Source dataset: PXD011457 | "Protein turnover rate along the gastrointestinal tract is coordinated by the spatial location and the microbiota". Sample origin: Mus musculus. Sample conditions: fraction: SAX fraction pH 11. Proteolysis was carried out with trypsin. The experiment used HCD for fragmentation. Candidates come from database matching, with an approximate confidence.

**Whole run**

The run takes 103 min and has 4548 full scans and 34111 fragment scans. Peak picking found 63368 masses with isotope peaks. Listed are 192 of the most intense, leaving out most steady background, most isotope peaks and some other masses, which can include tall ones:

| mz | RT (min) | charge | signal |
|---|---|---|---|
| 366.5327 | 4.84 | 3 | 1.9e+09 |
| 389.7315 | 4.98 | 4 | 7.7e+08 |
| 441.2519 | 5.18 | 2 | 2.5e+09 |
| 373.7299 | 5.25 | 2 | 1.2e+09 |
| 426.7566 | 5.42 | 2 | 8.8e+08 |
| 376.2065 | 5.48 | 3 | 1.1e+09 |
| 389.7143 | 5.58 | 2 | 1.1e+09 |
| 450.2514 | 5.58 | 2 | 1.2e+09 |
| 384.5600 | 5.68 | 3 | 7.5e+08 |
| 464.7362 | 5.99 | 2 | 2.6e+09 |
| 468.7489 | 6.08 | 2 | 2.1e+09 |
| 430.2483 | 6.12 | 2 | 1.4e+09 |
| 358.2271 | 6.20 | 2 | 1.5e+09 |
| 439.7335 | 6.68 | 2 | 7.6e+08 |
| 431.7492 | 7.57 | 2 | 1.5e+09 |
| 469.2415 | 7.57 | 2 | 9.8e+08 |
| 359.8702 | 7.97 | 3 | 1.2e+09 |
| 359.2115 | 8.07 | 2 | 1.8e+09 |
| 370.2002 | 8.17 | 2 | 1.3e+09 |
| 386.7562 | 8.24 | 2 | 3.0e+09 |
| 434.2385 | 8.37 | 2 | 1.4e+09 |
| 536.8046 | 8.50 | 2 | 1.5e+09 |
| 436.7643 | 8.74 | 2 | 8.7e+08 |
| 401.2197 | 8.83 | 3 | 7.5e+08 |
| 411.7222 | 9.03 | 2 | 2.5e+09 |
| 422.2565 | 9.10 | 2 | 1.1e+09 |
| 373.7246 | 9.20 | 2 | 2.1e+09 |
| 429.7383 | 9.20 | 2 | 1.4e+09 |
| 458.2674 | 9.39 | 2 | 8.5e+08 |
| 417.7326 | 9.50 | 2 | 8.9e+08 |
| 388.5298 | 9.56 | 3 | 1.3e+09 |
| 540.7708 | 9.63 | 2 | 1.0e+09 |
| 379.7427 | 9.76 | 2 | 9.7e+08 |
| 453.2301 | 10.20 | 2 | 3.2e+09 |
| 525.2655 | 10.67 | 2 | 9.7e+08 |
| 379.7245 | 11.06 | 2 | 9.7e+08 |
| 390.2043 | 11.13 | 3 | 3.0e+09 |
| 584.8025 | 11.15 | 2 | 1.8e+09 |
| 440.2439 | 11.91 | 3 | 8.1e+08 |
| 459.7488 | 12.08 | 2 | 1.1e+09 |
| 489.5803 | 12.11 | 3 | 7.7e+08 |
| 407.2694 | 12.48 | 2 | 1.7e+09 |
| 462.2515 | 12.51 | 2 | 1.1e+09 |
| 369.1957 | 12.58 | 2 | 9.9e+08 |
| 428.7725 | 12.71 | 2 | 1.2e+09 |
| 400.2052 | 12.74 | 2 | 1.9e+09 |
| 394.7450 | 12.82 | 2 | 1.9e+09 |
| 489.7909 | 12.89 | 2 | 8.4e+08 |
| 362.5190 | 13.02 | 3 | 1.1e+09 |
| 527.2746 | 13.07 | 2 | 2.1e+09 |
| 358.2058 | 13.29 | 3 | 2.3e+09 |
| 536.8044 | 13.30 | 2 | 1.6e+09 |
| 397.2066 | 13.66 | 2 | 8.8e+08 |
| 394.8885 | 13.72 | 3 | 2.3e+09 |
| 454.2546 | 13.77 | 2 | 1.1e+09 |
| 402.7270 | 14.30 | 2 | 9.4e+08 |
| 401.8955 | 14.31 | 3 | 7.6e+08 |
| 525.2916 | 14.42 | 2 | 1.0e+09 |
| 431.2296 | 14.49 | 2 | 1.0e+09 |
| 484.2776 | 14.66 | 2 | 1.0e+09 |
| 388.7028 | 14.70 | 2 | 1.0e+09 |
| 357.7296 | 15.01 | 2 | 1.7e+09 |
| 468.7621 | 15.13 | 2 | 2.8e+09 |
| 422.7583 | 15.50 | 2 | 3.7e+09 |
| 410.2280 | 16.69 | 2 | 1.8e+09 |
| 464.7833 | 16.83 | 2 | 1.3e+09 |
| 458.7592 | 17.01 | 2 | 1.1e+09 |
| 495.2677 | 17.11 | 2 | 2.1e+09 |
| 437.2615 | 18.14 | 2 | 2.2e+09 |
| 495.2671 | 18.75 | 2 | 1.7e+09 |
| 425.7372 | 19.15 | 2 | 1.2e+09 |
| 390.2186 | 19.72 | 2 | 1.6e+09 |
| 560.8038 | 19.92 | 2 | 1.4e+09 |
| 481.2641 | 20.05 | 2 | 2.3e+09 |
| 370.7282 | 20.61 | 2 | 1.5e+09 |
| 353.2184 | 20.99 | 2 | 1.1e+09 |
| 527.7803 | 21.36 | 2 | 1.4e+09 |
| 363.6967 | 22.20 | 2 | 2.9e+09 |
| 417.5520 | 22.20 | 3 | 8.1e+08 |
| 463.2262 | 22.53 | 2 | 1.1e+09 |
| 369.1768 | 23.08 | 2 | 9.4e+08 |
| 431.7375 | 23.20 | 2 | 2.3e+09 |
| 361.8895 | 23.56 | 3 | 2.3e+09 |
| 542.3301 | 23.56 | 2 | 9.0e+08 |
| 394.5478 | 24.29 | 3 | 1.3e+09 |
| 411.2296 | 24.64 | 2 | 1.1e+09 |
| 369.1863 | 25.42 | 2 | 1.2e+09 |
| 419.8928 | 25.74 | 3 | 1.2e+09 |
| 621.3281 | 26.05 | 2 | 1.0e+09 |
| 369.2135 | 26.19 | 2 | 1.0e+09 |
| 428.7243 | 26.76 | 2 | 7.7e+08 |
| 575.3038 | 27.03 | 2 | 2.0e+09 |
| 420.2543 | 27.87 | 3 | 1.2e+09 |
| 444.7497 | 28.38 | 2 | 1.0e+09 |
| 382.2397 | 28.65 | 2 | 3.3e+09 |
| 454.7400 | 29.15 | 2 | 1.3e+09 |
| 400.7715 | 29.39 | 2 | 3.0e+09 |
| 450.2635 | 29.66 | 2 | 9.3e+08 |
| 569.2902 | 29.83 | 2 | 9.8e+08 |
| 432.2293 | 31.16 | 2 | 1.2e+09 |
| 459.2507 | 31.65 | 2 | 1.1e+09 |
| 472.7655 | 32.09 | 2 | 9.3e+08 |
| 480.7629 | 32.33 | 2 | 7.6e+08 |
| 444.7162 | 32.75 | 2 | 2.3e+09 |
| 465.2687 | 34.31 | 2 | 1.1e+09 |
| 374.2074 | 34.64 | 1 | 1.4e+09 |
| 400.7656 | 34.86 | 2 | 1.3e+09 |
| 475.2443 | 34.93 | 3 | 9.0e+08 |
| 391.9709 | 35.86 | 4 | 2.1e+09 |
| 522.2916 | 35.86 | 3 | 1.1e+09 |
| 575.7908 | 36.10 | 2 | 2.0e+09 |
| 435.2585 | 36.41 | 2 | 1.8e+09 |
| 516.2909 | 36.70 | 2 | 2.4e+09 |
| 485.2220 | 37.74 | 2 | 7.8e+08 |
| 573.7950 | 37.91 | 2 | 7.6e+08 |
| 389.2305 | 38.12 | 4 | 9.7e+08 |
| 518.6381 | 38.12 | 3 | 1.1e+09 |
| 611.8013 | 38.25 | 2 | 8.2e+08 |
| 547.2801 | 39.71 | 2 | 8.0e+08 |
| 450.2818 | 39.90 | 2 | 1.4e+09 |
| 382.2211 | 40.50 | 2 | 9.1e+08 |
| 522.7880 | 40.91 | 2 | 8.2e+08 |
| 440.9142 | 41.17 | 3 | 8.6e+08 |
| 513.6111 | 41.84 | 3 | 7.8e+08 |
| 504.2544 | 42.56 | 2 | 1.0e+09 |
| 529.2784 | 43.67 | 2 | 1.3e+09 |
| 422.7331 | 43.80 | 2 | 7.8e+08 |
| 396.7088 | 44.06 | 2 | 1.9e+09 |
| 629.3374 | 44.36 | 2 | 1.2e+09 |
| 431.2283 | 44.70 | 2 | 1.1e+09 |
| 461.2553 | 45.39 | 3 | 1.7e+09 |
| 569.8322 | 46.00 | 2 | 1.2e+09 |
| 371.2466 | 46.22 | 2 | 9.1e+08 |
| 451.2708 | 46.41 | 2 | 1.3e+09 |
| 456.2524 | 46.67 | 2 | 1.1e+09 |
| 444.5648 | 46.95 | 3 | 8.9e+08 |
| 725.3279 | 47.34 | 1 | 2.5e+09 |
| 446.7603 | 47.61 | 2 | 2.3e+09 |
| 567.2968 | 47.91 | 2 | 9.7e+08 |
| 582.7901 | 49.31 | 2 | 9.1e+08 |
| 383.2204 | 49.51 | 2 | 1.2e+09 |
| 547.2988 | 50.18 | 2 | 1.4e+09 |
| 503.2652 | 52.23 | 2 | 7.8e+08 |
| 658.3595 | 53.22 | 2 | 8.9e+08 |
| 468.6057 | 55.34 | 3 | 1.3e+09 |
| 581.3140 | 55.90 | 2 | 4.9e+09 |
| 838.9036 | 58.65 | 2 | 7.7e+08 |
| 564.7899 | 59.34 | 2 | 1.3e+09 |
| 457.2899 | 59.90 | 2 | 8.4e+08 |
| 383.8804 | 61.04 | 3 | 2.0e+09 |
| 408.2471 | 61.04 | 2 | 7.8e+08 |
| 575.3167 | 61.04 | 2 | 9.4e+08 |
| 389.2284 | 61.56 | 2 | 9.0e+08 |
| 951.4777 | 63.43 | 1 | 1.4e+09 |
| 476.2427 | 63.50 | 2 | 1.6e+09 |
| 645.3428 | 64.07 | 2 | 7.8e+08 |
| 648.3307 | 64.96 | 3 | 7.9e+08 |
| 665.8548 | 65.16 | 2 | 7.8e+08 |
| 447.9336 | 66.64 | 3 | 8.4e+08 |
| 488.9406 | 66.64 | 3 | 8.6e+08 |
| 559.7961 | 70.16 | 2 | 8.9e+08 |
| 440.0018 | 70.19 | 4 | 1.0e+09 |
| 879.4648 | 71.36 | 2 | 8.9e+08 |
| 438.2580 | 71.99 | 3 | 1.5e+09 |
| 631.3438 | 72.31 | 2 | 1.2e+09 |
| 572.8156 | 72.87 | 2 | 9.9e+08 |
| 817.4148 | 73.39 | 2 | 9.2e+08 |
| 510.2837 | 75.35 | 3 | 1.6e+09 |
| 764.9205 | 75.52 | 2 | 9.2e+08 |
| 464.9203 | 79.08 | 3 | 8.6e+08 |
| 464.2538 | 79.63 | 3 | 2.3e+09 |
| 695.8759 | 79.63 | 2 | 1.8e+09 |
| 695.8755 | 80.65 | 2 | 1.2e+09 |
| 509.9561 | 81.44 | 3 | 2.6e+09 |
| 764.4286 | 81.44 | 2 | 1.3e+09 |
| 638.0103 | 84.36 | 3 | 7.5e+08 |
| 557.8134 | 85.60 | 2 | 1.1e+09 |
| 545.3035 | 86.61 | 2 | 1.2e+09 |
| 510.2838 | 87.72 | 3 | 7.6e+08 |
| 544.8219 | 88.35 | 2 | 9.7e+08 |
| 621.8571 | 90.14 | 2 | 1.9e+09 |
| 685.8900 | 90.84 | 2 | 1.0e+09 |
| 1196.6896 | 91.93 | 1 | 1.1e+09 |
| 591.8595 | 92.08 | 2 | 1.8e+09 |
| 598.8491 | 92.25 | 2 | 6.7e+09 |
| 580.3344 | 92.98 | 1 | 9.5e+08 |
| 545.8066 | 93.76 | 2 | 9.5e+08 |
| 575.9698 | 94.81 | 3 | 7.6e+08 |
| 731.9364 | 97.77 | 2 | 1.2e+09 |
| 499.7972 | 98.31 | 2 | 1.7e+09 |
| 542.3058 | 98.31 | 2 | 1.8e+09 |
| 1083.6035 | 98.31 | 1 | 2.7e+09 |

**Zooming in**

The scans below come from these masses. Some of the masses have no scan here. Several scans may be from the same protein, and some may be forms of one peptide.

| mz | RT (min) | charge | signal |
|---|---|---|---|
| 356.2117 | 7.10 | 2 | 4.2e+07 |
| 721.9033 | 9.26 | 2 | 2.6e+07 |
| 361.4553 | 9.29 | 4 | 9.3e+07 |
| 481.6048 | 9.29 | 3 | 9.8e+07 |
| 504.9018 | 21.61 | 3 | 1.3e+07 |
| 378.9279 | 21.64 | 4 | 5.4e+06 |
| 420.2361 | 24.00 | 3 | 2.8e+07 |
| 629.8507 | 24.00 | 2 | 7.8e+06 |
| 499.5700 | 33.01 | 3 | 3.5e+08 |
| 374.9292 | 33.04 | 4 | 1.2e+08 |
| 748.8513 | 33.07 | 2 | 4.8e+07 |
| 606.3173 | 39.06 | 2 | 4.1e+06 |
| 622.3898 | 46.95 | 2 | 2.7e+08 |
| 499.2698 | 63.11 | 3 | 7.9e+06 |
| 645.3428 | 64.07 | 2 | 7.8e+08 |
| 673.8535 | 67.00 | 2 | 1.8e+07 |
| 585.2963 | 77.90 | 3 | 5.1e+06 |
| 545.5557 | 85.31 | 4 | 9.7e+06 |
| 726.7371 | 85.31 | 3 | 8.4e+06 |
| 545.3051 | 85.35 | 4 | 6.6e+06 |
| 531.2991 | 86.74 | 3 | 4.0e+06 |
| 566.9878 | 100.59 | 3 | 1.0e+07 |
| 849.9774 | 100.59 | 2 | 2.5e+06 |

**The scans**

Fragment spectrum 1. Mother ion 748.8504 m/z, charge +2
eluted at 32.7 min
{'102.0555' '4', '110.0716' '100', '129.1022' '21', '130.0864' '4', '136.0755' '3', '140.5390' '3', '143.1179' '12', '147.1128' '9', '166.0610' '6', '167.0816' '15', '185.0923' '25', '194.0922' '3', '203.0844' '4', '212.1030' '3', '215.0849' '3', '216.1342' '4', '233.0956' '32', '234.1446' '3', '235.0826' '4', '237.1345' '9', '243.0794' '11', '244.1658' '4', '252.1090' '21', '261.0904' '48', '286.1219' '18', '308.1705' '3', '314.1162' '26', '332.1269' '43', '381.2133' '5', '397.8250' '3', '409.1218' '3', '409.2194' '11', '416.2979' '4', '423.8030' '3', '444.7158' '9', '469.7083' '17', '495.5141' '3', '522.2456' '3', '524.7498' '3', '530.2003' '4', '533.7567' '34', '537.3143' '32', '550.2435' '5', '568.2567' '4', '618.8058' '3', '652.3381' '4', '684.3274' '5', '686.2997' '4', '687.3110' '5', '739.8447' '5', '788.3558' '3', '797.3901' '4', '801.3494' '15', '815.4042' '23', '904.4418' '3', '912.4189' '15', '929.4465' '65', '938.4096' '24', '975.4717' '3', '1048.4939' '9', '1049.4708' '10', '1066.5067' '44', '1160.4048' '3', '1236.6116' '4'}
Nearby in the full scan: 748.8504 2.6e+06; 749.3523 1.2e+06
Best candidate: EMAVHNYDRFSK
Confidence: very strong
Protein: Microsomal triglyceride transfer protein large subunit (Mttp, O08601)
Marked peaks: 102.0555 is a1 | 110.0716 is imm H | 129.1022 is y1-H2O | 130.0864 is y1-NH3 | 136.0755 is imm Y | 147.1128 is y1 | 203.0844 is int(MA) | 216.1342 is y2-H2O | 233.0956 is a2 | 234.1446 is y2 | 237.1345 is int(VH) | 243.0794 is b2-H2O | 252.1090 is int(HN) | 261.0904 is b2 | 308.1705 is int(AVH) | 314.1162 is b3-H2O | 332.1269 is b3 | 381.2133 is y3 | 524.7498 is y8-H2O^2 | 530.2003 is int(HNYD) | 533.7567 is y8^2 | 537.3143 is y4 | 550.2435 is b5-H2O | 568.2567 is b5 | 618.8058 is y10^2 | 652.3381 is y5 | 684.3274 is y11^2 | 739.8447 is precursor-H2O^2 | 797.3901 is y6-H2O | 815.4042 is y6 | 912.4189 is y7-NH3 | 929.4465 is y7 | 1048.4939 is y8-H2O | 1049.4708 is y8-NH3 | 1066.5067 is y8 | 1236.6116 is y10

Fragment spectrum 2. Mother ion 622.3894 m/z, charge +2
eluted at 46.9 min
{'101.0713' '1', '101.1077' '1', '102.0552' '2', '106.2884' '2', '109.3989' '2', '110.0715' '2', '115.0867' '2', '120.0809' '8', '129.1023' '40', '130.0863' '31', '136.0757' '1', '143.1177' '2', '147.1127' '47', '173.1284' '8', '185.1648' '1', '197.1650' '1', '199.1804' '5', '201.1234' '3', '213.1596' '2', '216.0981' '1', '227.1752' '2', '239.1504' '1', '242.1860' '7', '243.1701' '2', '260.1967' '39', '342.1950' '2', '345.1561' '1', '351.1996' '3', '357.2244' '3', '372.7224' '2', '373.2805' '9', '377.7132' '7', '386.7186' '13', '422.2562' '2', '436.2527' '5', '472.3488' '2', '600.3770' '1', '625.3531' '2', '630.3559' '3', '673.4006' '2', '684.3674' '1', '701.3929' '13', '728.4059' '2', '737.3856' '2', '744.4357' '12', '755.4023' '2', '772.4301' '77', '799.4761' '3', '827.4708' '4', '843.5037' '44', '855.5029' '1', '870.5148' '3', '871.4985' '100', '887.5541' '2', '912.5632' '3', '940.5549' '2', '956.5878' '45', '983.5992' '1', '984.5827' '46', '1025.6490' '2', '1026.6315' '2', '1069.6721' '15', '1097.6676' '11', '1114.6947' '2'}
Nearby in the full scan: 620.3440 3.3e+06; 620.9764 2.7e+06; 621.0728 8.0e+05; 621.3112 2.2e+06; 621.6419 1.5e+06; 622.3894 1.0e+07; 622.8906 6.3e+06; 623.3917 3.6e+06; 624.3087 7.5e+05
Best candidate: TVRTTAAAVILK
Confidence: very strong
Protein: Microsomal triglyceride transfer protein large subunit (Mttp, O08601)
Marked peaks: 101.1077 is imm K | 129.1023 is y1-H2O | 130.0863 is y1-NH3 | 147.1127 is y1 | 173.1284 is a2 | 185.1648 is int(VI-CO) | 199.1804 is int(IL-CO) | 201.1234 is b2 | 213.1596 is int(VI) | 227.1752 is int(IL) | 242.1860 is y2-H2O | 243.1701 is y2-NH3 | 260.1967 is y2 | 342.1950 is b7-H2O^2 | 351.1996 is b7^2 | 357.2244 is b3 | 373.2805 is y3 | 377.7132 is b8-H2O^2 | 386.7186 is b8^2 | 436.2527 is b9^2 | 472.3488 is y4 | 630.3559 is b6 | 673.4006 is a7 | 684.3674 is b7-NH3 | 701.3929 is b7 | 744.4357 is a8 | 755.4023 is b8-NH3 | 772.4301 is b8 | 843.5037 is a9 | 871.4985 is b9 | 887.5541 is y9 | 956.5878 is a10 | 984.5827 is b10 | 1025.6490 is y10-H2O | 1026.6315 is y10-NH3 | 1069.6721 is a11 | 1097.6676 is b11

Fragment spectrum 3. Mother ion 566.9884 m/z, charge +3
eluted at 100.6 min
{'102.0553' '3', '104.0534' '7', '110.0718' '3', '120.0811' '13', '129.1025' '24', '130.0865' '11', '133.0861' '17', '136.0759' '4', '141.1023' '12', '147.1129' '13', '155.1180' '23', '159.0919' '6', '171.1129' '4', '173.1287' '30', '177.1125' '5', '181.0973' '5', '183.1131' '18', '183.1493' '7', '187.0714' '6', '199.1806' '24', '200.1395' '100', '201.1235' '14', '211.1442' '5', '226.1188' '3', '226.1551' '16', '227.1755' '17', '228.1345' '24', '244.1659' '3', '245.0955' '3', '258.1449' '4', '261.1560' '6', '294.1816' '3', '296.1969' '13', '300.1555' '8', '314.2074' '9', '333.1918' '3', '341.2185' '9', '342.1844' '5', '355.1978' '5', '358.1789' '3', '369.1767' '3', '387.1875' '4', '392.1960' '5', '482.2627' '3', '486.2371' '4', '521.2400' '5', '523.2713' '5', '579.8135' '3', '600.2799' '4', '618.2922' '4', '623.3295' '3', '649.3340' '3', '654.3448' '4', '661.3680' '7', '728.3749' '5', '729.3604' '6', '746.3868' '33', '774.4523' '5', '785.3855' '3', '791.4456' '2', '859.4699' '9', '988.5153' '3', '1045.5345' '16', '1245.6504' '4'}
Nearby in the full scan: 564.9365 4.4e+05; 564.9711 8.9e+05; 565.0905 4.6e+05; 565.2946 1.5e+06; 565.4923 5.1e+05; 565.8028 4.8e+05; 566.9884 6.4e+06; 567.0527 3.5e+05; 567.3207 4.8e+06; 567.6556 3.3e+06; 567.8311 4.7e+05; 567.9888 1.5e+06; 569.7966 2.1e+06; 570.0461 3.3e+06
Best candidate: NILLSIGELPKEMNK
Confidence: very strong
Protein: Microsomal triglyceride transfer protein large subunit (Mttp, O08601)
Marked peaks: 102.0553 is imm E | 104.0534 is imm M | 129.1025 is y1-H2O | 130.0865 is y1-NH3 | 147.1129 is y1 | 171.1129 is int(IG) | 173.1287 is int(LS-CO) | 183.1131 is int(LS-H2O) | 183.1493 is int(LP-CO) | 187.0714 is int(GE) | 199.1806 is int(IL-CO) | 200.1395 is a2 | 201.1235 is int(LS) | 211.1442 is int(LP) | 226.1551 is int(PK) | 227.1755 is int(IL) | 228.1345 is b2 | 258.1449 is int(KE) | 261.1560 is y2 | 296.1969 is int(LLS-H2O) | 300.1555 is int(IGE) | 314.2074 is int(LLS) | 341.2185 is b3 | 355.1978 is int(PKE) | 387.1875 is int(SIGE) | 392.1960 is y3 | 486.2371 is int(PKEM) | 521.2400 is y4 | 523.2713 is y9^2 | 579.8135 is y10^2 | 600.2799 is int(PKEMN) | 623.3295 is y11^2 | 649.3340 is y5 | 728.3749 is y6-H2O | 729.3604 is y6-NH3 | 746.3868 is y6 | 859.4699 is y7 | 988.5153 is y8 | 1045.5345 is y9 | 1245.6504 is y11

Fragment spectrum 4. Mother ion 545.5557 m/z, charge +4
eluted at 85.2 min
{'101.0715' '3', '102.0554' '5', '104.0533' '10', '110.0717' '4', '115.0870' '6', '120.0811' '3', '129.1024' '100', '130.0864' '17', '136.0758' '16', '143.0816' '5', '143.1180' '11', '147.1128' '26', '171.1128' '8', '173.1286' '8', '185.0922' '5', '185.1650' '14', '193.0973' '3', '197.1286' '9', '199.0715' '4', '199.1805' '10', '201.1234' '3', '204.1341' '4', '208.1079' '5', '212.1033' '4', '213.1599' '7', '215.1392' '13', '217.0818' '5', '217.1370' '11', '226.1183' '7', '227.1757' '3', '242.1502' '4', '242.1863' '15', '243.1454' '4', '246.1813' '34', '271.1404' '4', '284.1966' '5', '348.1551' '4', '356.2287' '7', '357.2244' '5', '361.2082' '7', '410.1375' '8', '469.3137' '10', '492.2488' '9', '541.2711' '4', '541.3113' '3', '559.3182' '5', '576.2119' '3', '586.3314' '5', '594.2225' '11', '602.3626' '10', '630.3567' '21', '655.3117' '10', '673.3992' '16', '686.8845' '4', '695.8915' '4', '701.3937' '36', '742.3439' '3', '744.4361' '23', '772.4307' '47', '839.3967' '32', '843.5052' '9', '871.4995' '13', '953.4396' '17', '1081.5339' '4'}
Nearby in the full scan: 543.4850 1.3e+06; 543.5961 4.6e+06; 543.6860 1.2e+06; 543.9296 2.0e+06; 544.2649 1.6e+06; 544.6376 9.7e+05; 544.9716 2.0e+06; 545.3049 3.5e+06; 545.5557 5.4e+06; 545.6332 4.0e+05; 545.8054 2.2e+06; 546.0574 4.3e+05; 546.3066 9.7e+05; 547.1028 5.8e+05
Best candidate: TVRTTAAAVILKNPSYMDVK via the M+1 peak
Confidence: very strong
Protein: Microsomal triglyceride transfer protein large subunit (Mttp, O08601)
Marked peaks: 104.0533 is imm M | 115.0870 is int(AA-CO) | 129.1024 is y1-H2O | 130.0864 is y1-NH3 | 136.0758 is imm Y | 143.0816 is int(AA) | 143.1180 is int(AV-CO) | 147.1128 is y1 | 171.1128 is int(AV) | 173.1286 is a2 | 185.0922 is int(PS) | 185.1650 is int(VI-CO) | 199.1805 is int(IL-CO) | 201.1234 is b2 | 212.1033 is int(NP) | 213.1599 is int(VI) | 227.1757 is int(IL) | 242.1502 is int(AAV) | 242.1863 is int(LK) | 243.1454 is int(KN) | 246.1813 is y2 | 284.1966 is int(AVI) | 348.1551 is int(PSY) | 356.2287 is int(LKN) | 357.2244 is b3 | 361.2082 is y3 | 410.1375 is int(YMD) | 469.3137 is int(ILKN) | 492.2488 is y4 | 541.2711 is y9^2 | 541.3113 is b5-H2O | 559.3182 is b5 | 594.2225 is int(PSYMD) | 602.3626 is a6 | 630.3567 is b6 | 655.3117 is y5 | 673.3992 is a7 | 701.3937 is b7 | 742.3439 is y6 | 744.4361 is a8 | 772.4307 is b8 | 839.3967 is y7 | 843.5052 is a9 | 871.4995 is b9 | 953.4396 is y8 | 1081.5339 is y9

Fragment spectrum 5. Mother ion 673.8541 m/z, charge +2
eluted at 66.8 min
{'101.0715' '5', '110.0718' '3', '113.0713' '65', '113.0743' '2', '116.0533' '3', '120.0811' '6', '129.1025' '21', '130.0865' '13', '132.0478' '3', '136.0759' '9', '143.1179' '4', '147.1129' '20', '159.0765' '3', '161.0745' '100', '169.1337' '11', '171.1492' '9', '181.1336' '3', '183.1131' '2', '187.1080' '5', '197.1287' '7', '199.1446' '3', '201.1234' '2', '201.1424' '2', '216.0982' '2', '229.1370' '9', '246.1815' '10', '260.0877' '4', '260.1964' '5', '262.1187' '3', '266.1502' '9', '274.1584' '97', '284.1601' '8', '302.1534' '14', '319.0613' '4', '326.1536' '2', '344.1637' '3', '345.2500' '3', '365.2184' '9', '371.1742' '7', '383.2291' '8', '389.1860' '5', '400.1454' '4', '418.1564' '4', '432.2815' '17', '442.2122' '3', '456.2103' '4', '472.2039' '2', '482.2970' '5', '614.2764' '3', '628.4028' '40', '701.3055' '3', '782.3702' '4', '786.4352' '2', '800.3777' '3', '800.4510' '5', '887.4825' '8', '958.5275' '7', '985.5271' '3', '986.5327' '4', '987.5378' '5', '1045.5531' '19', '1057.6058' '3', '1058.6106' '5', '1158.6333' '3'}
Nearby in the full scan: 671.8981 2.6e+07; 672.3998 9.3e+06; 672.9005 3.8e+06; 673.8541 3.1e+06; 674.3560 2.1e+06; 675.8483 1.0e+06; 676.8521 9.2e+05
Best candidate: (cam)-MLSASGDPVSVVK
Confidence: strong
Protein: Microsomal triglyceride transfer protein large subunit (Mttp, O08601)
Marked peaks: 129.1025 is y1-H2O | 130.0865 is y1-NH3 | 147.1129 is y1 | 159.0765 is int(SA) | 161.0745 is a1 | 169.1337 is int(PV-CO) | 171.1492 is int(VV-CO) | 183.1131 is int(LS-H2O) | 187.1080 is int(VS) | 197.1287 is int(PV) | 199.1446 is int(VV) | 201.1234 is int(LS) | 216.0982 is int(ASG) | 246.1815 is y2 | 260.0877 is int(SGD) | 266.1502 is int(PVS-H2O) | 274.1584 is a2 | 284.1601 is int(PVS) | 302.1534 is b2 | 345.2500 is y3 | 371.1742 is b3-H2O | 383.2291 is int(PVSV) | 389.1860 is b3 | 432.2815 is y4 | 442.2122 is b4-H2O | 482.2970 is int(PVSVV) | 628.4028 is y6 | 800.4510 is y8 | 887.4825 is y9 | 958.5275 is y10 | 1045.5531 is y11 | 1158.6333 is y12

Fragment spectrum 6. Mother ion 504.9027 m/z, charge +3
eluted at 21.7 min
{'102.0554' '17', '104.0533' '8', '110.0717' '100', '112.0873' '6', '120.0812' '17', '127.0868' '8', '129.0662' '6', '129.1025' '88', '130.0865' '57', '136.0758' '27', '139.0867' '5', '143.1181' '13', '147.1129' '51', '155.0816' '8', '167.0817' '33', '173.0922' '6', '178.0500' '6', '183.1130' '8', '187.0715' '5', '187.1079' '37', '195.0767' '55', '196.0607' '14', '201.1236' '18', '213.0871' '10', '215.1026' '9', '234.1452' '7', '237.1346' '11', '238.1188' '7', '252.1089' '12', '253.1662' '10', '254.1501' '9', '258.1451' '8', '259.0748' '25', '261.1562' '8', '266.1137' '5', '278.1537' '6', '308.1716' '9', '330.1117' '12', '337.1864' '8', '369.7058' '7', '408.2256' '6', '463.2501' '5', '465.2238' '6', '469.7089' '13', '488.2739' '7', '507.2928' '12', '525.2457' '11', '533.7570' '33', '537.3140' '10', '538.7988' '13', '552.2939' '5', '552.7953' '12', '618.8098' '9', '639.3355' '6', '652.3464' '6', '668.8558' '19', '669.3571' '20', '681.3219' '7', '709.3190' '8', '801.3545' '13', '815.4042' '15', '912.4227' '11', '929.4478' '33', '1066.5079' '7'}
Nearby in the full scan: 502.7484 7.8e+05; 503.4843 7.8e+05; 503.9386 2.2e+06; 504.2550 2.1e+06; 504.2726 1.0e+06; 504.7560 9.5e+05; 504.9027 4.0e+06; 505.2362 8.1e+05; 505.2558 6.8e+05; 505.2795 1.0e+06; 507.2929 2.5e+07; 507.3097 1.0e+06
Compared with scan 1, the neutral mass is about 16.00 Da heavier. Shared peaks include that scan's y2, y4, y5, y6, y7, y8, y8^2 and y10^2.
Best candidate: EM(ox)AVHNYDRFSK
Confidence: very strong
Protein: Microsomal triglyceride transfer protein large subunit (Mttp, O08601)
Marked peaks: 102.0554 is a1 | 104.0533 is imm M | 110.0717 is imm H | 112.0873 is imm R-NH3 | 120.0812 is imm F | 129.1025 is y1-H2O | 130.0865 is y1-NH3 | 136.0758 is imm Y | 147.1129 is y1 | 213.0871 is b2-CH4SO | 234.1452 is y2 | 237.1346 is int(VH) | 252.1089 is int(HN) | 259.0748 is b2-H2O | 308.1716 is int(AVH) | 330.1117 is b3-H2O | 465.2238 is y7^2 | 525.2457 is y8-NH3^2 | 533.7570 is y8^2 | 537.3140 is y4 | 618.8098 is y10^2 | 652.3464 is y5 | 815.4042 is y6 | 912.4227 is y7-NH3 | 929.4478 is y7 | 1066.5079 is y8

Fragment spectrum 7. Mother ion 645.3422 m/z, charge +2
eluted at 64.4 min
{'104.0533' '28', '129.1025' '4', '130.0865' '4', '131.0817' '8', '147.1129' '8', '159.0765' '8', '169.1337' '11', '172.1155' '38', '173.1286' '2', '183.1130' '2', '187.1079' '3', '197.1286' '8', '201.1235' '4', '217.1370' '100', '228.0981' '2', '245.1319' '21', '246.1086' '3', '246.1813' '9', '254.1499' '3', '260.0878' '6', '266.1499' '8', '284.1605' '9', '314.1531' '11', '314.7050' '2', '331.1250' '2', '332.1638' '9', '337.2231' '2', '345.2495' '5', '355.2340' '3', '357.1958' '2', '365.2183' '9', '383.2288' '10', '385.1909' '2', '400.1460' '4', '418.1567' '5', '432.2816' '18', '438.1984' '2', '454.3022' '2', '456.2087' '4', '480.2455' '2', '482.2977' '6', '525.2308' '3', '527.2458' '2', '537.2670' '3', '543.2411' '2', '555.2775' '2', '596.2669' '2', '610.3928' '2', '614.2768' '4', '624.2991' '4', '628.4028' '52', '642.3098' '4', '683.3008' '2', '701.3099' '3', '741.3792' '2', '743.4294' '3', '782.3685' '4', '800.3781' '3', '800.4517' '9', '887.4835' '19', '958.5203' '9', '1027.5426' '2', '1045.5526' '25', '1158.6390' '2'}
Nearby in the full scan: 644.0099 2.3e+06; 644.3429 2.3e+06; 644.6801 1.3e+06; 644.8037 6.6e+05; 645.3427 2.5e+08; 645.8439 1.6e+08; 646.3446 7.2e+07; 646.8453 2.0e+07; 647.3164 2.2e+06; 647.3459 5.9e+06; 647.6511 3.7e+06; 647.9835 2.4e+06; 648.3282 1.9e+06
Relative to scan 5, this peptide measures about 57.02 Da lighter. Recurring here: scan 5's y3, y4, y6, y8, y9, y10, y11 and y12. Shifted by that mass: scan 5's b2 to 245.1319, b3 to 332.1638.
Best candidate: MLSASGDPVSVVK
Confidence: very strong
Protein: Microsomal triglyceride transfer protein large subunit (Mttp, O08601)
Marked peaks: 104.0533 is imm M | 129.1025 is y1-H2O | 130.0865 is y1-NH3 | 131.0817 is int(SA-CO) | 147.1129 is y1 | 159.0765 is int(SA) | 169.1337 is int(PV-CO) | 173.1286 is int(LS-CO) | 183.1130 is int(LS-H2O) | 187.1079 is int(VS) | 197.1286 is int(PV) | 201.1235 is int(LS) | 217.1370 is a2 | 228.0981 is int(SAS-H2O) | 245.1319 is b2 | 246.1086 is int(SAS) | 246.1813 is y2 | 260.0878 is int(SGD) | 266.1499 is int(PVS-H2O) | 284.1605 is int(PVS) | 314.1531 is b3-H2O | 314.7050 is y6^2 | 331.1250 is int(ASGD) | 332.1638 is b3 | 345.2495 is y3 | 383.2288 is int(PVSV) | 385.1909 is b4-H2O | 432.2816 is y4 | 482.2977 is int(PVSVV) | 610.3928 is y6-H2O | 628.4028 is y6 | 743.4294 is y7 | 800.4517 is y8 | 887.4835 is y9 | 958.5203 is y10 | 1027.5426 is y11-H2O | 1045.5526 is y11 | 1158.6390 is y12

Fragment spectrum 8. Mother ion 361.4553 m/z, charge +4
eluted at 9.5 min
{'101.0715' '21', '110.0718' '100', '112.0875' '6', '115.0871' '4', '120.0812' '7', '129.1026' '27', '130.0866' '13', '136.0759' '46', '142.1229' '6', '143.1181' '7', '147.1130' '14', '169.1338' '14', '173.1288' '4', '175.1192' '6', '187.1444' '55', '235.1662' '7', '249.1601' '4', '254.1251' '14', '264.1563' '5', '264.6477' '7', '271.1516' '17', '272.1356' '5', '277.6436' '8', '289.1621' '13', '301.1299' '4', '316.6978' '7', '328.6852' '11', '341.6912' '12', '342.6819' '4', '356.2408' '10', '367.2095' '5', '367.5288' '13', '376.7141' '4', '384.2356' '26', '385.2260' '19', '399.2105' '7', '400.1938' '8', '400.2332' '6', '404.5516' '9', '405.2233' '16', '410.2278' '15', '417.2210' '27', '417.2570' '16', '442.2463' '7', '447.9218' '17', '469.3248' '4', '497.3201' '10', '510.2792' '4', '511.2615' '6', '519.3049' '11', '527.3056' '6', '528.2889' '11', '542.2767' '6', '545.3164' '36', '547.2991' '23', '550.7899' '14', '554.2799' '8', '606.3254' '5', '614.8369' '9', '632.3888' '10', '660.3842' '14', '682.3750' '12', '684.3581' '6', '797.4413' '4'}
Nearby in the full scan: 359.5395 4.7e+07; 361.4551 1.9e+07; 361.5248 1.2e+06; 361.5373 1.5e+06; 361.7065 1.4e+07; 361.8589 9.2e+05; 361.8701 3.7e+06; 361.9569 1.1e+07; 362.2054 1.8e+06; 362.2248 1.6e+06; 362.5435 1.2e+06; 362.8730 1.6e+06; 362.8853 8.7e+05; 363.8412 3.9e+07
Best candidate: TLNRIYHQNRK
Confidence: strong
Runners-up: KTLNRIYHQNR (very weak)
Another sequence also explains some of the peaks.
Protein: Microsomal triglyceride transfer protein large subunit (Mttp, O08601)
Marked peaks for the first candidate: 101.0715 is imm Q | 110.0718 is imm H | 112.0875 is imm R-NH3 | 129.1026 is y1-H2O | 130.0866 is y1-NH3 | 136.0759 is imm Y | 147.1130 is y1 | 187.1444 is a2 | 264.6477 is y4-NH3^2 | 271.1516 is int(NR) | 301.1299 is int(YH) | 341.6912 is y5^2 | 384.2356 is int(LNR) | 399.2105 is int(QNR) | 400.2332 is y3-NH3 | 410.2278 is y9^3 | 417.2570 is y3 | 447.9218 is y10^3 | 497.3201 is int(LNRI) | 527.3056 is y4-H2O | 528.2889 is y4-NH3 | 542.2767 is int(IYHQ) | 545.3164 is y4 | 547.2991 is int(NRIY) | 606.3254 is y9-NH3^2 | 614.8369 is y9^2 | 682.3750 is y5

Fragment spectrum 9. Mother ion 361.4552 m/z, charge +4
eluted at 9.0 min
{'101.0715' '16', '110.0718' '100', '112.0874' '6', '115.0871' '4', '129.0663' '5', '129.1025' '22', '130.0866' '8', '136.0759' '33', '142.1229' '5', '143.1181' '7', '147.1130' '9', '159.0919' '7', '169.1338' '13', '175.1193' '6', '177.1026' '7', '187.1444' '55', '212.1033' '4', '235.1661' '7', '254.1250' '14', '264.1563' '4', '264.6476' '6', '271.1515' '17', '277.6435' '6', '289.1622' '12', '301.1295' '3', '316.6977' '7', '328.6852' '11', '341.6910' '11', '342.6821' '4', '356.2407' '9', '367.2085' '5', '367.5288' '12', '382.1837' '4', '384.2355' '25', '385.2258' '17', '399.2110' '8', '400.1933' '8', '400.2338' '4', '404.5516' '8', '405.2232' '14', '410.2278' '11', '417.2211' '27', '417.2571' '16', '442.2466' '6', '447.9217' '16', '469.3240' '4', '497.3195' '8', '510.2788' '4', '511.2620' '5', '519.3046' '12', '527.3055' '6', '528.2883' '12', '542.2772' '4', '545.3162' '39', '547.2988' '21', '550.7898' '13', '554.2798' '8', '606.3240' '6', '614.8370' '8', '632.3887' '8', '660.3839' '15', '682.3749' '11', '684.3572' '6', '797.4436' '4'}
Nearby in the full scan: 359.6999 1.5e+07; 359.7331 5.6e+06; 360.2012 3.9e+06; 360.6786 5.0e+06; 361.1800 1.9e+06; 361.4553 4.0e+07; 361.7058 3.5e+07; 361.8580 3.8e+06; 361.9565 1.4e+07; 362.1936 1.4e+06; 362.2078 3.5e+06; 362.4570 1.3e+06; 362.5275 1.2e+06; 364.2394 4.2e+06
The same precursor as scan 8. Recurring here: scan 8's y1, y3, y4, y5, y5^2, y9^2, y9^3 and y10^3.
Best candidate: TLNRIYHQNRK
Confidence: strong
Protein: Microsomal triglyceride transfer protein large subunit (Mttp, O08601)
Marked peaks: 101.0715 is imm Q | 110.0718 is imm H | 112.0874 is imm R-NH3 | 129.1025 is y1-H2O | 130.0866 is y1-NH3 | 136.0759 is imm Y | 147.1130 is y1 | 187.1444 is a2 | 264.6476 is y4-NH3^2 | 271.1515 is int(NR) | 301.1295 is int(YH) | 341.6910 is y5^2 | 384.2355 is int(LNR) | 399.2110 is int(QNR) | 400.2338 is y3-NH3 | 410.2278 is y9^3 | 417.2571 is y3 | 447.9217 is y10^3 | 497.3195 is int(LNRI) | 527.3055 is y4-H2O | 528.2883 is y4-NH3 | 545.3162 is y4 | 547.2988 is int(NRIY) | 606.3240 is y9-NH3^2 | 614.8370 is y9^2 | 682.3749 is y5

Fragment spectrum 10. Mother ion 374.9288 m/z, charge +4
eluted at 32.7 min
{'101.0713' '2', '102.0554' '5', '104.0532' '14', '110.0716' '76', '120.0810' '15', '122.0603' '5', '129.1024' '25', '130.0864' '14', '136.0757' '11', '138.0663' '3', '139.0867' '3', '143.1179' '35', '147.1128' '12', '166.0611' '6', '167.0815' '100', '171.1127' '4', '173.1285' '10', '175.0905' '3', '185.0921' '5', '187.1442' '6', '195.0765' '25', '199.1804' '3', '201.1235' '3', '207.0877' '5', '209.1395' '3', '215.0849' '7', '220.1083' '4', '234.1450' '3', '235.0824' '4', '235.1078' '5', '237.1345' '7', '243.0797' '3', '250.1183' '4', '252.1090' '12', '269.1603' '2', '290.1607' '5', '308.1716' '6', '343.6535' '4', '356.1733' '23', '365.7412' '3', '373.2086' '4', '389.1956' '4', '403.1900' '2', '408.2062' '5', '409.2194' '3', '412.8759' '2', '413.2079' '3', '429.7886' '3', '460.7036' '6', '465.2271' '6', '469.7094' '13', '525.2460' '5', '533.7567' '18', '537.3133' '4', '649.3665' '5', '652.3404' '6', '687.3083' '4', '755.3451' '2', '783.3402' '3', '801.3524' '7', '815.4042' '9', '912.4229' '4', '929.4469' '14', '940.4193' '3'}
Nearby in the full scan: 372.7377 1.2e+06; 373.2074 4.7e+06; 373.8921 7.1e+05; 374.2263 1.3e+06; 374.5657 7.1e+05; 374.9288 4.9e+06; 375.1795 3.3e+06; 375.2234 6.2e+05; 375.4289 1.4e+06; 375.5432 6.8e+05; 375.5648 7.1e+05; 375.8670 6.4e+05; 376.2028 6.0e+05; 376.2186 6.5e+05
The same neutral mass as scan 1, in a different charge state and at about the same time. The peaks in common include that scan's y1, y2, y4, y5, y6, y7 and y8^2.
Best candidate: EMAVHNYDRFSK
Confidence: very strong
Protein: Microsomal triglyceride transfer protein large subunit (Mttp, O08601)
Marked peaks: 102.0554 is a1 | 104.0532 is imm M | 110.0716 is imm H | 120.0810 is imm F | 129.1024 is y1-H2O | 130.0864 is y1-NH3 | 136.0757 is imm Y | 143.1179 is int(AV-CO) | 147.1128 is y1 | 171.1127 is int(AV) | 209.1395 is int(VH-CO) | 234.1450 is y2 | 235.1078 is int(FS) | 237.1345 is int(VH) | 243.0797 is b2-H2O | 252.1090 is int(HN) | 269.1603 is y4^2 | 308.1716 is int(AVH) | 356.1733 is y8^3 | 389.1956 is y9^3 | 408.2062 is y6^2 | 412.8759 is y10^3 | 413.2079 is y10^3 iso1 | 465.2271 is y7^2 | 525.2460 is y8-NH3^2 | 533.7567 is y8^2 | 537.3133 is y4 | 652.3404 is y5 | 815.4042 is y6 | 912.4229 is y7-NH3 | 929.4469 is y7

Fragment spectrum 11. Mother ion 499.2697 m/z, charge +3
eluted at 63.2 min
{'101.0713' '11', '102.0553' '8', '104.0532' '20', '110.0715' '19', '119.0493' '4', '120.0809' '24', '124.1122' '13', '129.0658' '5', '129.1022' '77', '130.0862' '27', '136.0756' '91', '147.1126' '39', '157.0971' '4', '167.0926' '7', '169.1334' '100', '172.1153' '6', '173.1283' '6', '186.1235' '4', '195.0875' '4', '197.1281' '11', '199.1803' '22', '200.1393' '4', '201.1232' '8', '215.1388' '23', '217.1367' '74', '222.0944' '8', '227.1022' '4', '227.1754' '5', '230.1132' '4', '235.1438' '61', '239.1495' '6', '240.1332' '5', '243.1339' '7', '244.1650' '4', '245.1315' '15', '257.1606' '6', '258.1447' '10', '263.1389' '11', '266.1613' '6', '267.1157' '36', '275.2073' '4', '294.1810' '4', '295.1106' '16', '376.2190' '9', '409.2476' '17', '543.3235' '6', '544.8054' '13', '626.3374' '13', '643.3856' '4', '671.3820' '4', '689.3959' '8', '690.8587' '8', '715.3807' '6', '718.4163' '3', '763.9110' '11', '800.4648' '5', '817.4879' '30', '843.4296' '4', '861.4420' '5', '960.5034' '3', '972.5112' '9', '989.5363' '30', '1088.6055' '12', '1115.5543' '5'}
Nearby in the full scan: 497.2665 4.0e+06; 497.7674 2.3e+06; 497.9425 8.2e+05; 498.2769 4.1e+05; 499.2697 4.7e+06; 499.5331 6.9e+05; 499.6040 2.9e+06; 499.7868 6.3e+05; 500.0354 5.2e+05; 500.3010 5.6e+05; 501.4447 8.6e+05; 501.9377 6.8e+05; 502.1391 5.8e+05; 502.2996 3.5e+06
Best candidate: IMYVGDVRSVTQK
Confidence: very strong
Protein: DNA (cytosine-5)-methyltransferase 3A (Dnmt3a, O88508)
Marked peaks: 101.0713 is imm Q | 104.0532 is imm M | 129.1022 is y1-H2O | 130.0862 is y1-NH3 | 136.0756 is imm Y | 147.1126 is y1 | 157.0971 is int(VG) | 173.1283 is int(VT-CO) | 201.1232 is int(VT) | 217.1367 is a2 | 230.1132 is int(TQ) | 235.1438 is int(YV-CO) | 245.1315 is b2 | 257.1606 is y2-H2O | 258.1447 is y2-NH3 | 263.1389 is int(YV) | 267.1157 is int(MY-CO) | 295.1106 is int(MY) | 376.2190 is y3 | 409.2476 is y7^2 | 544.8054 is y10^2 | 626.3374 is y11^2 | 718.4163 is y6 | 800.4648 is y7-NH3 | 817.4879 is y7 | 972.5112 is y9-NH3 | 989.5363 is y9 | 1088.6055 is y10

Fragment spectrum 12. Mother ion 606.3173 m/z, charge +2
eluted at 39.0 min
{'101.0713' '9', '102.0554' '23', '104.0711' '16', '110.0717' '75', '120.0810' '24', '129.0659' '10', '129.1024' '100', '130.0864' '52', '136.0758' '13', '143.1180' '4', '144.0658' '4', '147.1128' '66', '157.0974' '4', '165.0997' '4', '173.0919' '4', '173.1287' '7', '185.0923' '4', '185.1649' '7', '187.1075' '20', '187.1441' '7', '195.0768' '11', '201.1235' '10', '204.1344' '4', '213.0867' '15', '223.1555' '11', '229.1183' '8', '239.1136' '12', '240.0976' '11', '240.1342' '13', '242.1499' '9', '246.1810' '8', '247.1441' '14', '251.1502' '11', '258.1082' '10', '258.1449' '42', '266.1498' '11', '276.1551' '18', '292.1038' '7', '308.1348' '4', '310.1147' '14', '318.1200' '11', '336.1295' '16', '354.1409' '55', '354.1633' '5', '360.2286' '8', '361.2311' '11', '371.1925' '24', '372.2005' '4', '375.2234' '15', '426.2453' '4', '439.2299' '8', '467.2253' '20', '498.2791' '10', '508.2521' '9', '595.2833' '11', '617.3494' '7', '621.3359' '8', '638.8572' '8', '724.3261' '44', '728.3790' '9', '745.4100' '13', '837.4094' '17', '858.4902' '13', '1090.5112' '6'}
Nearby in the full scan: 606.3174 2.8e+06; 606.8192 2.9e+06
Best candidate: DTHIQEIVEK
Confidence: very strong
Protein: Nicotinamide/nicotinic acid mononucleotide adenylyltransferase 3 (Nmnat3, Q99JR6)
Marked peaks: 101.0713 is imm Q | 102.0554 is imm E | 110.0717 is imm H | 129.1024 is y1-H2O | 130.0864 is y1-NH3 | 147.1128 is y1 | 201.1235 is int(VE-CO) | 223.1555 is int(HI-CO) | 229.1183 is int(VE) | 239.1136 is int(TH) | 240.0976 is int(QE-H2O) | 242.1499 is int(IQ) | 251.1502 is int(HI) | 258.1082 is int(QE) | 258.1449 is y2-H2O | 276.1551 is y2 | 336.1295 is b3-H2O | 354.1409 is b3 | 371.1925 is int(IQE) | 375.2234 is y3 | 439.2299 is a4 | 467.2253 is b4 | 498.2791 is y8^2 | 508.2521 is int(HIQE) | 595.2833 is b5 | 617.3494 is y5 | 724.3261 is b6 | 728.3790 is y6-NH3 | 745.4100 is y6 | 837.4094 is b7 | 858.4902 is y7

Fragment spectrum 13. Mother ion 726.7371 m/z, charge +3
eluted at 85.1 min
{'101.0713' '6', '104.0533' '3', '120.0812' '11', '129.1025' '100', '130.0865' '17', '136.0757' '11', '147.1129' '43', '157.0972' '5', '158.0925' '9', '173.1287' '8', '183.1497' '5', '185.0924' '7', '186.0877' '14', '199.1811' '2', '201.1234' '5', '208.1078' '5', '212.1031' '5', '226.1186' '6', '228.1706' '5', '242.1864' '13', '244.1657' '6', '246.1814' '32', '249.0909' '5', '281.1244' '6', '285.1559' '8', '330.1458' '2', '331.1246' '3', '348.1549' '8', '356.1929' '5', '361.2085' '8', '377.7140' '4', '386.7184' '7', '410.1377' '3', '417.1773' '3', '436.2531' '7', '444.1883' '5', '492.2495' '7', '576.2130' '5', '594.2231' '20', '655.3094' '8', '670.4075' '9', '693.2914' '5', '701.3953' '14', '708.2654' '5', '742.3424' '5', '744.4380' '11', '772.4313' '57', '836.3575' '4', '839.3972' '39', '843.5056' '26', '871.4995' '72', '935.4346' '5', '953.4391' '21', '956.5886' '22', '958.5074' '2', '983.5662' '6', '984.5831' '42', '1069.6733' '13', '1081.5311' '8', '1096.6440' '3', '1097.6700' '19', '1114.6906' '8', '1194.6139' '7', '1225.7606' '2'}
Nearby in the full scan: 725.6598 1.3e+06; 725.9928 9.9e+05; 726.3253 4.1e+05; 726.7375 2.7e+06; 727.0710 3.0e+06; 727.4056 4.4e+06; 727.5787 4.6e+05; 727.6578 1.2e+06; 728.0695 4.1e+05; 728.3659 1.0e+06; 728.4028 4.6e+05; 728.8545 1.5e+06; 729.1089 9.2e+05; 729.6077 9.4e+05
Against scan 2, the neutral mass is about 934.43 Da heavier. The peaks in common include scan 2's b7, b8, b8^2, b9, b9^2, b10, b11 and y1. Moved by the same mass: that scan's y2 to 1194.6139 (y10 here).
Best candidate: TVRTTAAAVILKNPSYMDVK
Confidence: very strong
Protein: Microsomal triglyceride transfer protein large subunit (Mttp, O08601)
Marked peaks: 104.0533 is imm M | 129.1025 is y1-H2O | 130.0865 is y1-NH3 | 136.0757 is imm Y | 147.1129 is y1 | 157.0972 is int(PS-CO) | 173.1287 is a2 | 185.0924 is int(PS) | 201.1234 is b2 | 212.1031 is int(NP) | 228.1706 is y2-H2O | 242.1864 is int(LK) | 246.1814 is y2 | 330.1458 is int(PSY-H2O) | 348.1549 is int(PSY) | 361.2085 is y3 | 377.7140 is b8-H2O^2 | 386.7184 is b8^2 | 410.1377 is int(YMD) | 436.2531 is b9^2 | 492.2495 is y4 | 594.2231 is int(PSYMD) | 655.3094 is y5 | 670.4075 is b13^2 | 693.2914 is int(PSYMDV) | 701.3953 is b7 | 742.3424 is y6 | 744.4380 is a8 | 772.4313 is b8 | 839.3972 is y7 | 843.5056 is a9 | 871.4995 is b9 | 935.4346 is y8-H2O | 953.4391 is y8 | 956.5886 is a10 | 958.5074 is b18-NH3^2 | 984.5831 is b10 | 1069.6733 is a11 | 1081.5311 is y9 | 1097.6700 is b11 | 1194.6139 is y10 | 1225.7606 is b12

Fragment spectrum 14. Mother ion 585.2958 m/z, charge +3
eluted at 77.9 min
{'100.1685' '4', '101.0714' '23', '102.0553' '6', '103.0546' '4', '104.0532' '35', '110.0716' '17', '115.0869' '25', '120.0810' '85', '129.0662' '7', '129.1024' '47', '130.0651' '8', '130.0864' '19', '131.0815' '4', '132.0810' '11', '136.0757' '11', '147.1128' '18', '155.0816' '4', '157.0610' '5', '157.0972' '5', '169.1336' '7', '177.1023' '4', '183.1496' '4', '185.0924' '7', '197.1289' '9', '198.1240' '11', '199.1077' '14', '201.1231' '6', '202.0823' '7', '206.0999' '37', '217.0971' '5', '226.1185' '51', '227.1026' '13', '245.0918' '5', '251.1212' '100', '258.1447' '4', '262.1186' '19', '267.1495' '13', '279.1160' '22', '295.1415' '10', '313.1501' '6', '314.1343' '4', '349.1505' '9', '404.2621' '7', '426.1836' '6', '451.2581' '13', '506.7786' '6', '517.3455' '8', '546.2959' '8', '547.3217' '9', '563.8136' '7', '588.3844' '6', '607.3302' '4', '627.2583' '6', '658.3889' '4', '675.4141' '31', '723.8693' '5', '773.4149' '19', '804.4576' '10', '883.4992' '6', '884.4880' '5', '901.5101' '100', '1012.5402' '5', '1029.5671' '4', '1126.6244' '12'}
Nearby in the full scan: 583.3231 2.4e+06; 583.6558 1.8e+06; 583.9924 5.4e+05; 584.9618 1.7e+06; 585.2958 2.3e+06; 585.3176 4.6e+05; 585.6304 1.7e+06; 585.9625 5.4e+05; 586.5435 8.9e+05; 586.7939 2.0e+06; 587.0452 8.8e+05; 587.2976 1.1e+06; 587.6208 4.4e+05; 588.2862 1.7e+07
Best candidate: MFFNSPQPESAITRK via the M+1 peak
Confidence: very strong
Protein: Proliferation marker protein Ki-67 (Mki67, E9PVX6)
Marked peaks: 101.0714 is imm Q | 102.0553 is imm E | 104.0532 is imm M | 120.0810 is imm F | 129.1024 is y1-H2O | 130.0864 is y1-NH3 | 147.1128 is y1 | 157.0972 is int(SP-CO) | 185.0924 is int(SP) | 198.1240 is int(PQ-CO) | 199.1077 is int(PE-CO) | 202.0823 is int(NS) | 226.1185 is int(PQ) | 227.1026 is int(PE) | 251.1212 is a2 | 262.1186 is int(FN) | 267.1495 is int(FF-CO) | 279.1160 is b2 | 295.1415 is int(FF) | 313.1501 is int(SPQ) | 314.1343 is int(PES) | 349.1505 is int(FNS) | 404.2621 is y3 | 426.1836 is b3 | 451.2581 is y8^2 | 506.7786 is y9-NH3^2 | 517.3455 is y4 | 563.8136 is y10^2 | 588.3844 is y5 | 607.3302 is y11^2 | 627.2583 is b5 | 658.3889 is y6-NH3 | 675.4141 is y6 | 804.4576 is y7 | 883.4992 is y8-H2O | 884.4880 is y8-NH3 | 901.5101 is y8 | 1012.5402 is y9-NH3 | 1029.5671 is y9 | 1126.6244 is y10

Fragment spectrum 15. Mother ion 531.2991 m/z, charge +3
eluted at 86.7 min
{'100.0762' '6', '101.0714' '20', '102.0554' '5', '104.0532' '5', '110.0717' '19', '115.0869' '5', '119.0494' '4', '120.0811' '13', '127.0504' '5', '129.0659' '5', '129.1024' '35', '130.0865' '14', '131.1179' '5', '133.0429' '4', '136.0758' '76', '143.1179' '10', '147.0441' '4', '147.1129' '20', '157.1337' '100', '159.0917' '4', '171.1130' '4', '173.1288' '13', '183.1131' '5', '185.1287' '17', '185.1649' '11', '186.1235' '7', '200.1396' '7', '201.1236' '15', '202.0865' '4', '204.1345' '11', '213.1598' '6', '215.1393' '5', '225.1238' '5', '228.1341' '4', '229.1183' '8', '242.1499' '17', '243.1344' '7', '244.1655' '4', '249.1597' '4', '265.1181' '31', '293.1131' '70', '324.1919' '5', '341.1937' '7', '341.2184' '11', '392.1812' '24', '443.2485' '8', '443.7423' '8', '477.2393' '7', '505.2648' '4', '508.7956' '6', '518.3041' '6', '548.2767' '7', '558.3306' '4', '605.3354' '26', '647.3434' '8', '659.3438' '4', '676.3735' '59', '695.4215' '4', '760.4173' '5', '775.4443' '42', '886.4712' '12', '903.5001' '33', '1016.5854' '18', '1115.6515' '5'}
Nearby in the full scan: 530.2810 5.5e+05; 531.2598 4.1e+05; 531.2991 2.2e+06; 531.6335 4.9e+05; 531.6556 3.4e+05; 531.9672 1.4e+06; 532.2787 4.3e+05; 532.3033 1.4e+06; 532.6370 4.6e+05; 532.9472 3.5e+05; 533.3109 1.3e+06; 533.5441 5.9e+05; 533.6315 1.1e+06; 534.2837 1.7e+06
Best candidate: AIYEVLQVASSRAGK
Confidence: very strong
Protein: DNA (cytosine-5)-methyltransferase 3A (Dnmt3a, O88508)
Marked peaks: 101.0714 is imm Q | 102.0554 is imm E | 129.0659 is int(AG) | 129.1024 is y1-H2O | 130.0865 is y1-NH3 | 136.0758 is imm Y | 143.1179 is int(VA-CO) | 147.1129 is y1 | 157.1337 is a2 | 171.1130 is int(VA) | 185.1287 is b2 | 185.1649 is int(VL-CO) | 186.1235 is y2-H2O | 200.1396 is int(QV-CO) | 201.1236 is int(EV-CO) | 204.1345 is y2 | 213.1598 is int(VL) | 228.1341 is int(QV) | 229.1183 is int(EV) | 242.1499 is int(LQ) | 265.1181 is int(YE-CO) | 293.1131 is int(YE) | 341.2184 is int(VLQ) | 392.1812 is int(YEV) | 443.2485 is y9-H2O^2 | 443.7423 is y9-NH3^2 | 477.2393 is b4 | 505.2648 is int(IYEV) | 508.7956 is y10^2 | 518.3041 is y5 | 558.3306 is y11^2 | 605.3354 is y6 | 659.3438 is y7-NH3 | 676.3735 is y7 | 775.4443 is y8 | 886.4712 is y9-NH3 | 903.5001 is y9 | 1016.5854 is y10 | 1115.6515 is y11

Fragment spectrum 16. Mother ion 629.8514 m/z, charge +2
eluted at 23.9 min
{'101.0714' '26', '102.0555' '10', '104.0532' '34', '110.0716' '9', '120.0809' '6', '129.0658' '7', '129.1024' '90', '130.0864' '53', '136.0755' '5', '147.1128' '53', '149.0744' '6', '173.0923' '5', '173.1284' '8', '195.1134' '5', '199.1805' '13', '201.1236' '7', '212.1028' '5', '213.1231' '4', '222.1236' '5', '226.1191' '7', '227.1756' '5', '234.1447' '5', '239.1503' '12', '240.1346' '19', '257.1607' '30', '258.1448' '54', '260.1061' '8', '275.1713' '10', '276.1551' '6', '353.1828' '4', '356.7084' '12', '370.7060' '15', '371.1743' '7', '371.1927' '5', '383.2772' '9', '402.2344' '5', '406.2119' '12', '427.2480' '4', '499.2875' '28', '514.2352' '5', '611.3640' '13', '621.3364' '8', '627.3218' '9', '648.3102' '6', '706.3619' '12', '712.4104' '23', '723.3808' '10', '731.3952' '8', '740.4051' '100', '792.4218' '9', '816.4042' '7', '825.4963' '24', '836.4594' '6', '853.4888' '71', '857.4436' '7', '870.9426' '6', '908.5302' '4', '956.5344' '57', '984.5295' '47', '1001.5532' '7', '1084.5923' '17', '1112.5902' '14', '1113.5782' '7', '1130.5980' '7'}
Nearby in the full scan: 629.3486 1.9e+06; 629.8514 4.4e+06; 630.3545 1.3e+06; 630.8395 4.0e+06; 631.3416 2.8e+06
Best candidate: IIRNNELMQK
Confidence: very strong
Protein: Serine/threonine-protein kinase PRP4 homolog (Prp4k, Q61136)
Marked peaks: 101.0714 is imm Q | 102.0555 is imm E | 104.0532 is imm M | 129.1024 is y1-H2O | 130.0864 is y1-NH3 | 147.1128 is y1 | 199.1805 is a2 | 227.1756 is b2 | 257.1607 is y2-H2O | 258.1448 is y2-NH3 | 260.1061 is int(MQ) | 275.1713 is y2 | 370.7060 is b6^2 | 383.2772 is b3 | 406.2119 is y3 | 427.2480 is b7^2 | 514.2352 is int(RNNE) | 611.3640 is b5 | 621.3364 is precursor-NH3^2 | 712.4104 is a6 | 723.3808 is b6-NH3 | 740.4051 is b6 | 825.4963 is a7 | 836.4594 is b7-NH3 | 853.4888 is b7 | 956.5344 is a8 | 984.5295 is b8 | 1084.5923 is a9 | 1112.5902 is b9

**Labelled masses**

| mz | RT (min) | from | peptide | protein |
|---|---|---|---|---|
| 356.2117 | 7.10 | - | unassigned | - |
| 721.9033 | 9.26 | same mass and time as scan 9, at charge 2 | TLNRIYHQNRK | Mttp |
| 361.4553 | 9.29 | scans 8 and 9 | TLNRIYHQNRK | Mttp |
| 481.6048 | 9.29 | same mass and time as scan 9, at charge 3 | TLNRIYHQNRK | Mttp |
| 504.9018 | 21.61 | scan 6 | EM(ox)AVHNYDRFSK | Mttp |
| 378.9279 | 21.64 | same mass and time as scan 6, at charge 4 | EM(ox)AVHNYDRFSK | Mttp |
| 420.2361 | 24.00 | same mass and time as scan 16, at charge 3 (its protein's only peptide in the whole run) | IIRNNELMQK | Prp4k (rests on one peptide) |
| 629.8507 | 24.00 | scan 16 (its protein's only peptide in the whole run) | IIRNNELMQK | Prp4k (rests on one peptide) |
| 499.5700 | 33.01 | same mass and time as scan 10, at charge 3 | EMAVHNYDRFSK | Mttp |
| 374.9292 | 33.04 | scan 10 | EMAVHNYDRFSK | Mttp |
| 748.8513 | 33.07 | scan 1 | EMAVHNYDRFSK | Mttp |
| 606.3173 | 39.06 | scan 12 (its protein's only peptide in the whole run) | DTHIQEIVEK | Nmnat3 (rests on one peptide) |
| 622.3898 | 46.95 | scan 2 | TVRTTAAAVILK | Mttp |
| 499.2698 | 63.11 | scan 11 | IMYVGDVRSVTQK | Dnmt3a |
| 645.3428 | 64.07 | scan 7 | MLSASGDPVSVVK | Mttp |
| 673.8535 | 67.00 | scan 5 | (cam)-MLSASGDPVSVVK | Mttp |
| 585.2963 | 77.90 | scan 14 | MFFNSPQPESAITRK via the M+1 peak | Mki67 |
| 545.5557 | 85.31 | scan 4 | TVRTTAAAVILKNPSYMDVK via the M+1 peak | Mttp |
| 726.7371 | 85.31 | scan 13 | TVRTTAAAVILKNPSYMDVK | Mttp |
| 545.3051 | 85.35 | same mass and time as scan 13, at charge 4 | TVRTTAAAVILKNPSYMDVK | Mttp |
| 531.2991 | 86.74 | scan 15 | AIYEVLQVASSRAGK | Dnmt3a |
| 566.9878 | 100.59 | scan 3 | NILLSIGELPKEMNK | Mttp |
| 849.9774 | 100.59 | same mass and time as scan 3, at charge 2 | NILLSIGELPKEMNK | Mttp |

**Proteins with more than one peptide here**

- Scans 1, 2, 3, 4, 5, 6, 7, 8, 9, 10 and 13: 6 peptides of Microsomal triglyceride transfer protein large subunit (Mttp, O08601). These scans cover residues 523-533, 538-572, 598-609 and 716-728 of its 894 residues.
- Scans 11 and 15: 2 peptides of DNA (cytosine-5)-methyltransferase 3A (Dnmt3a, O88508). These scans cover residues 364-378 and 677-689 of its 908 residues.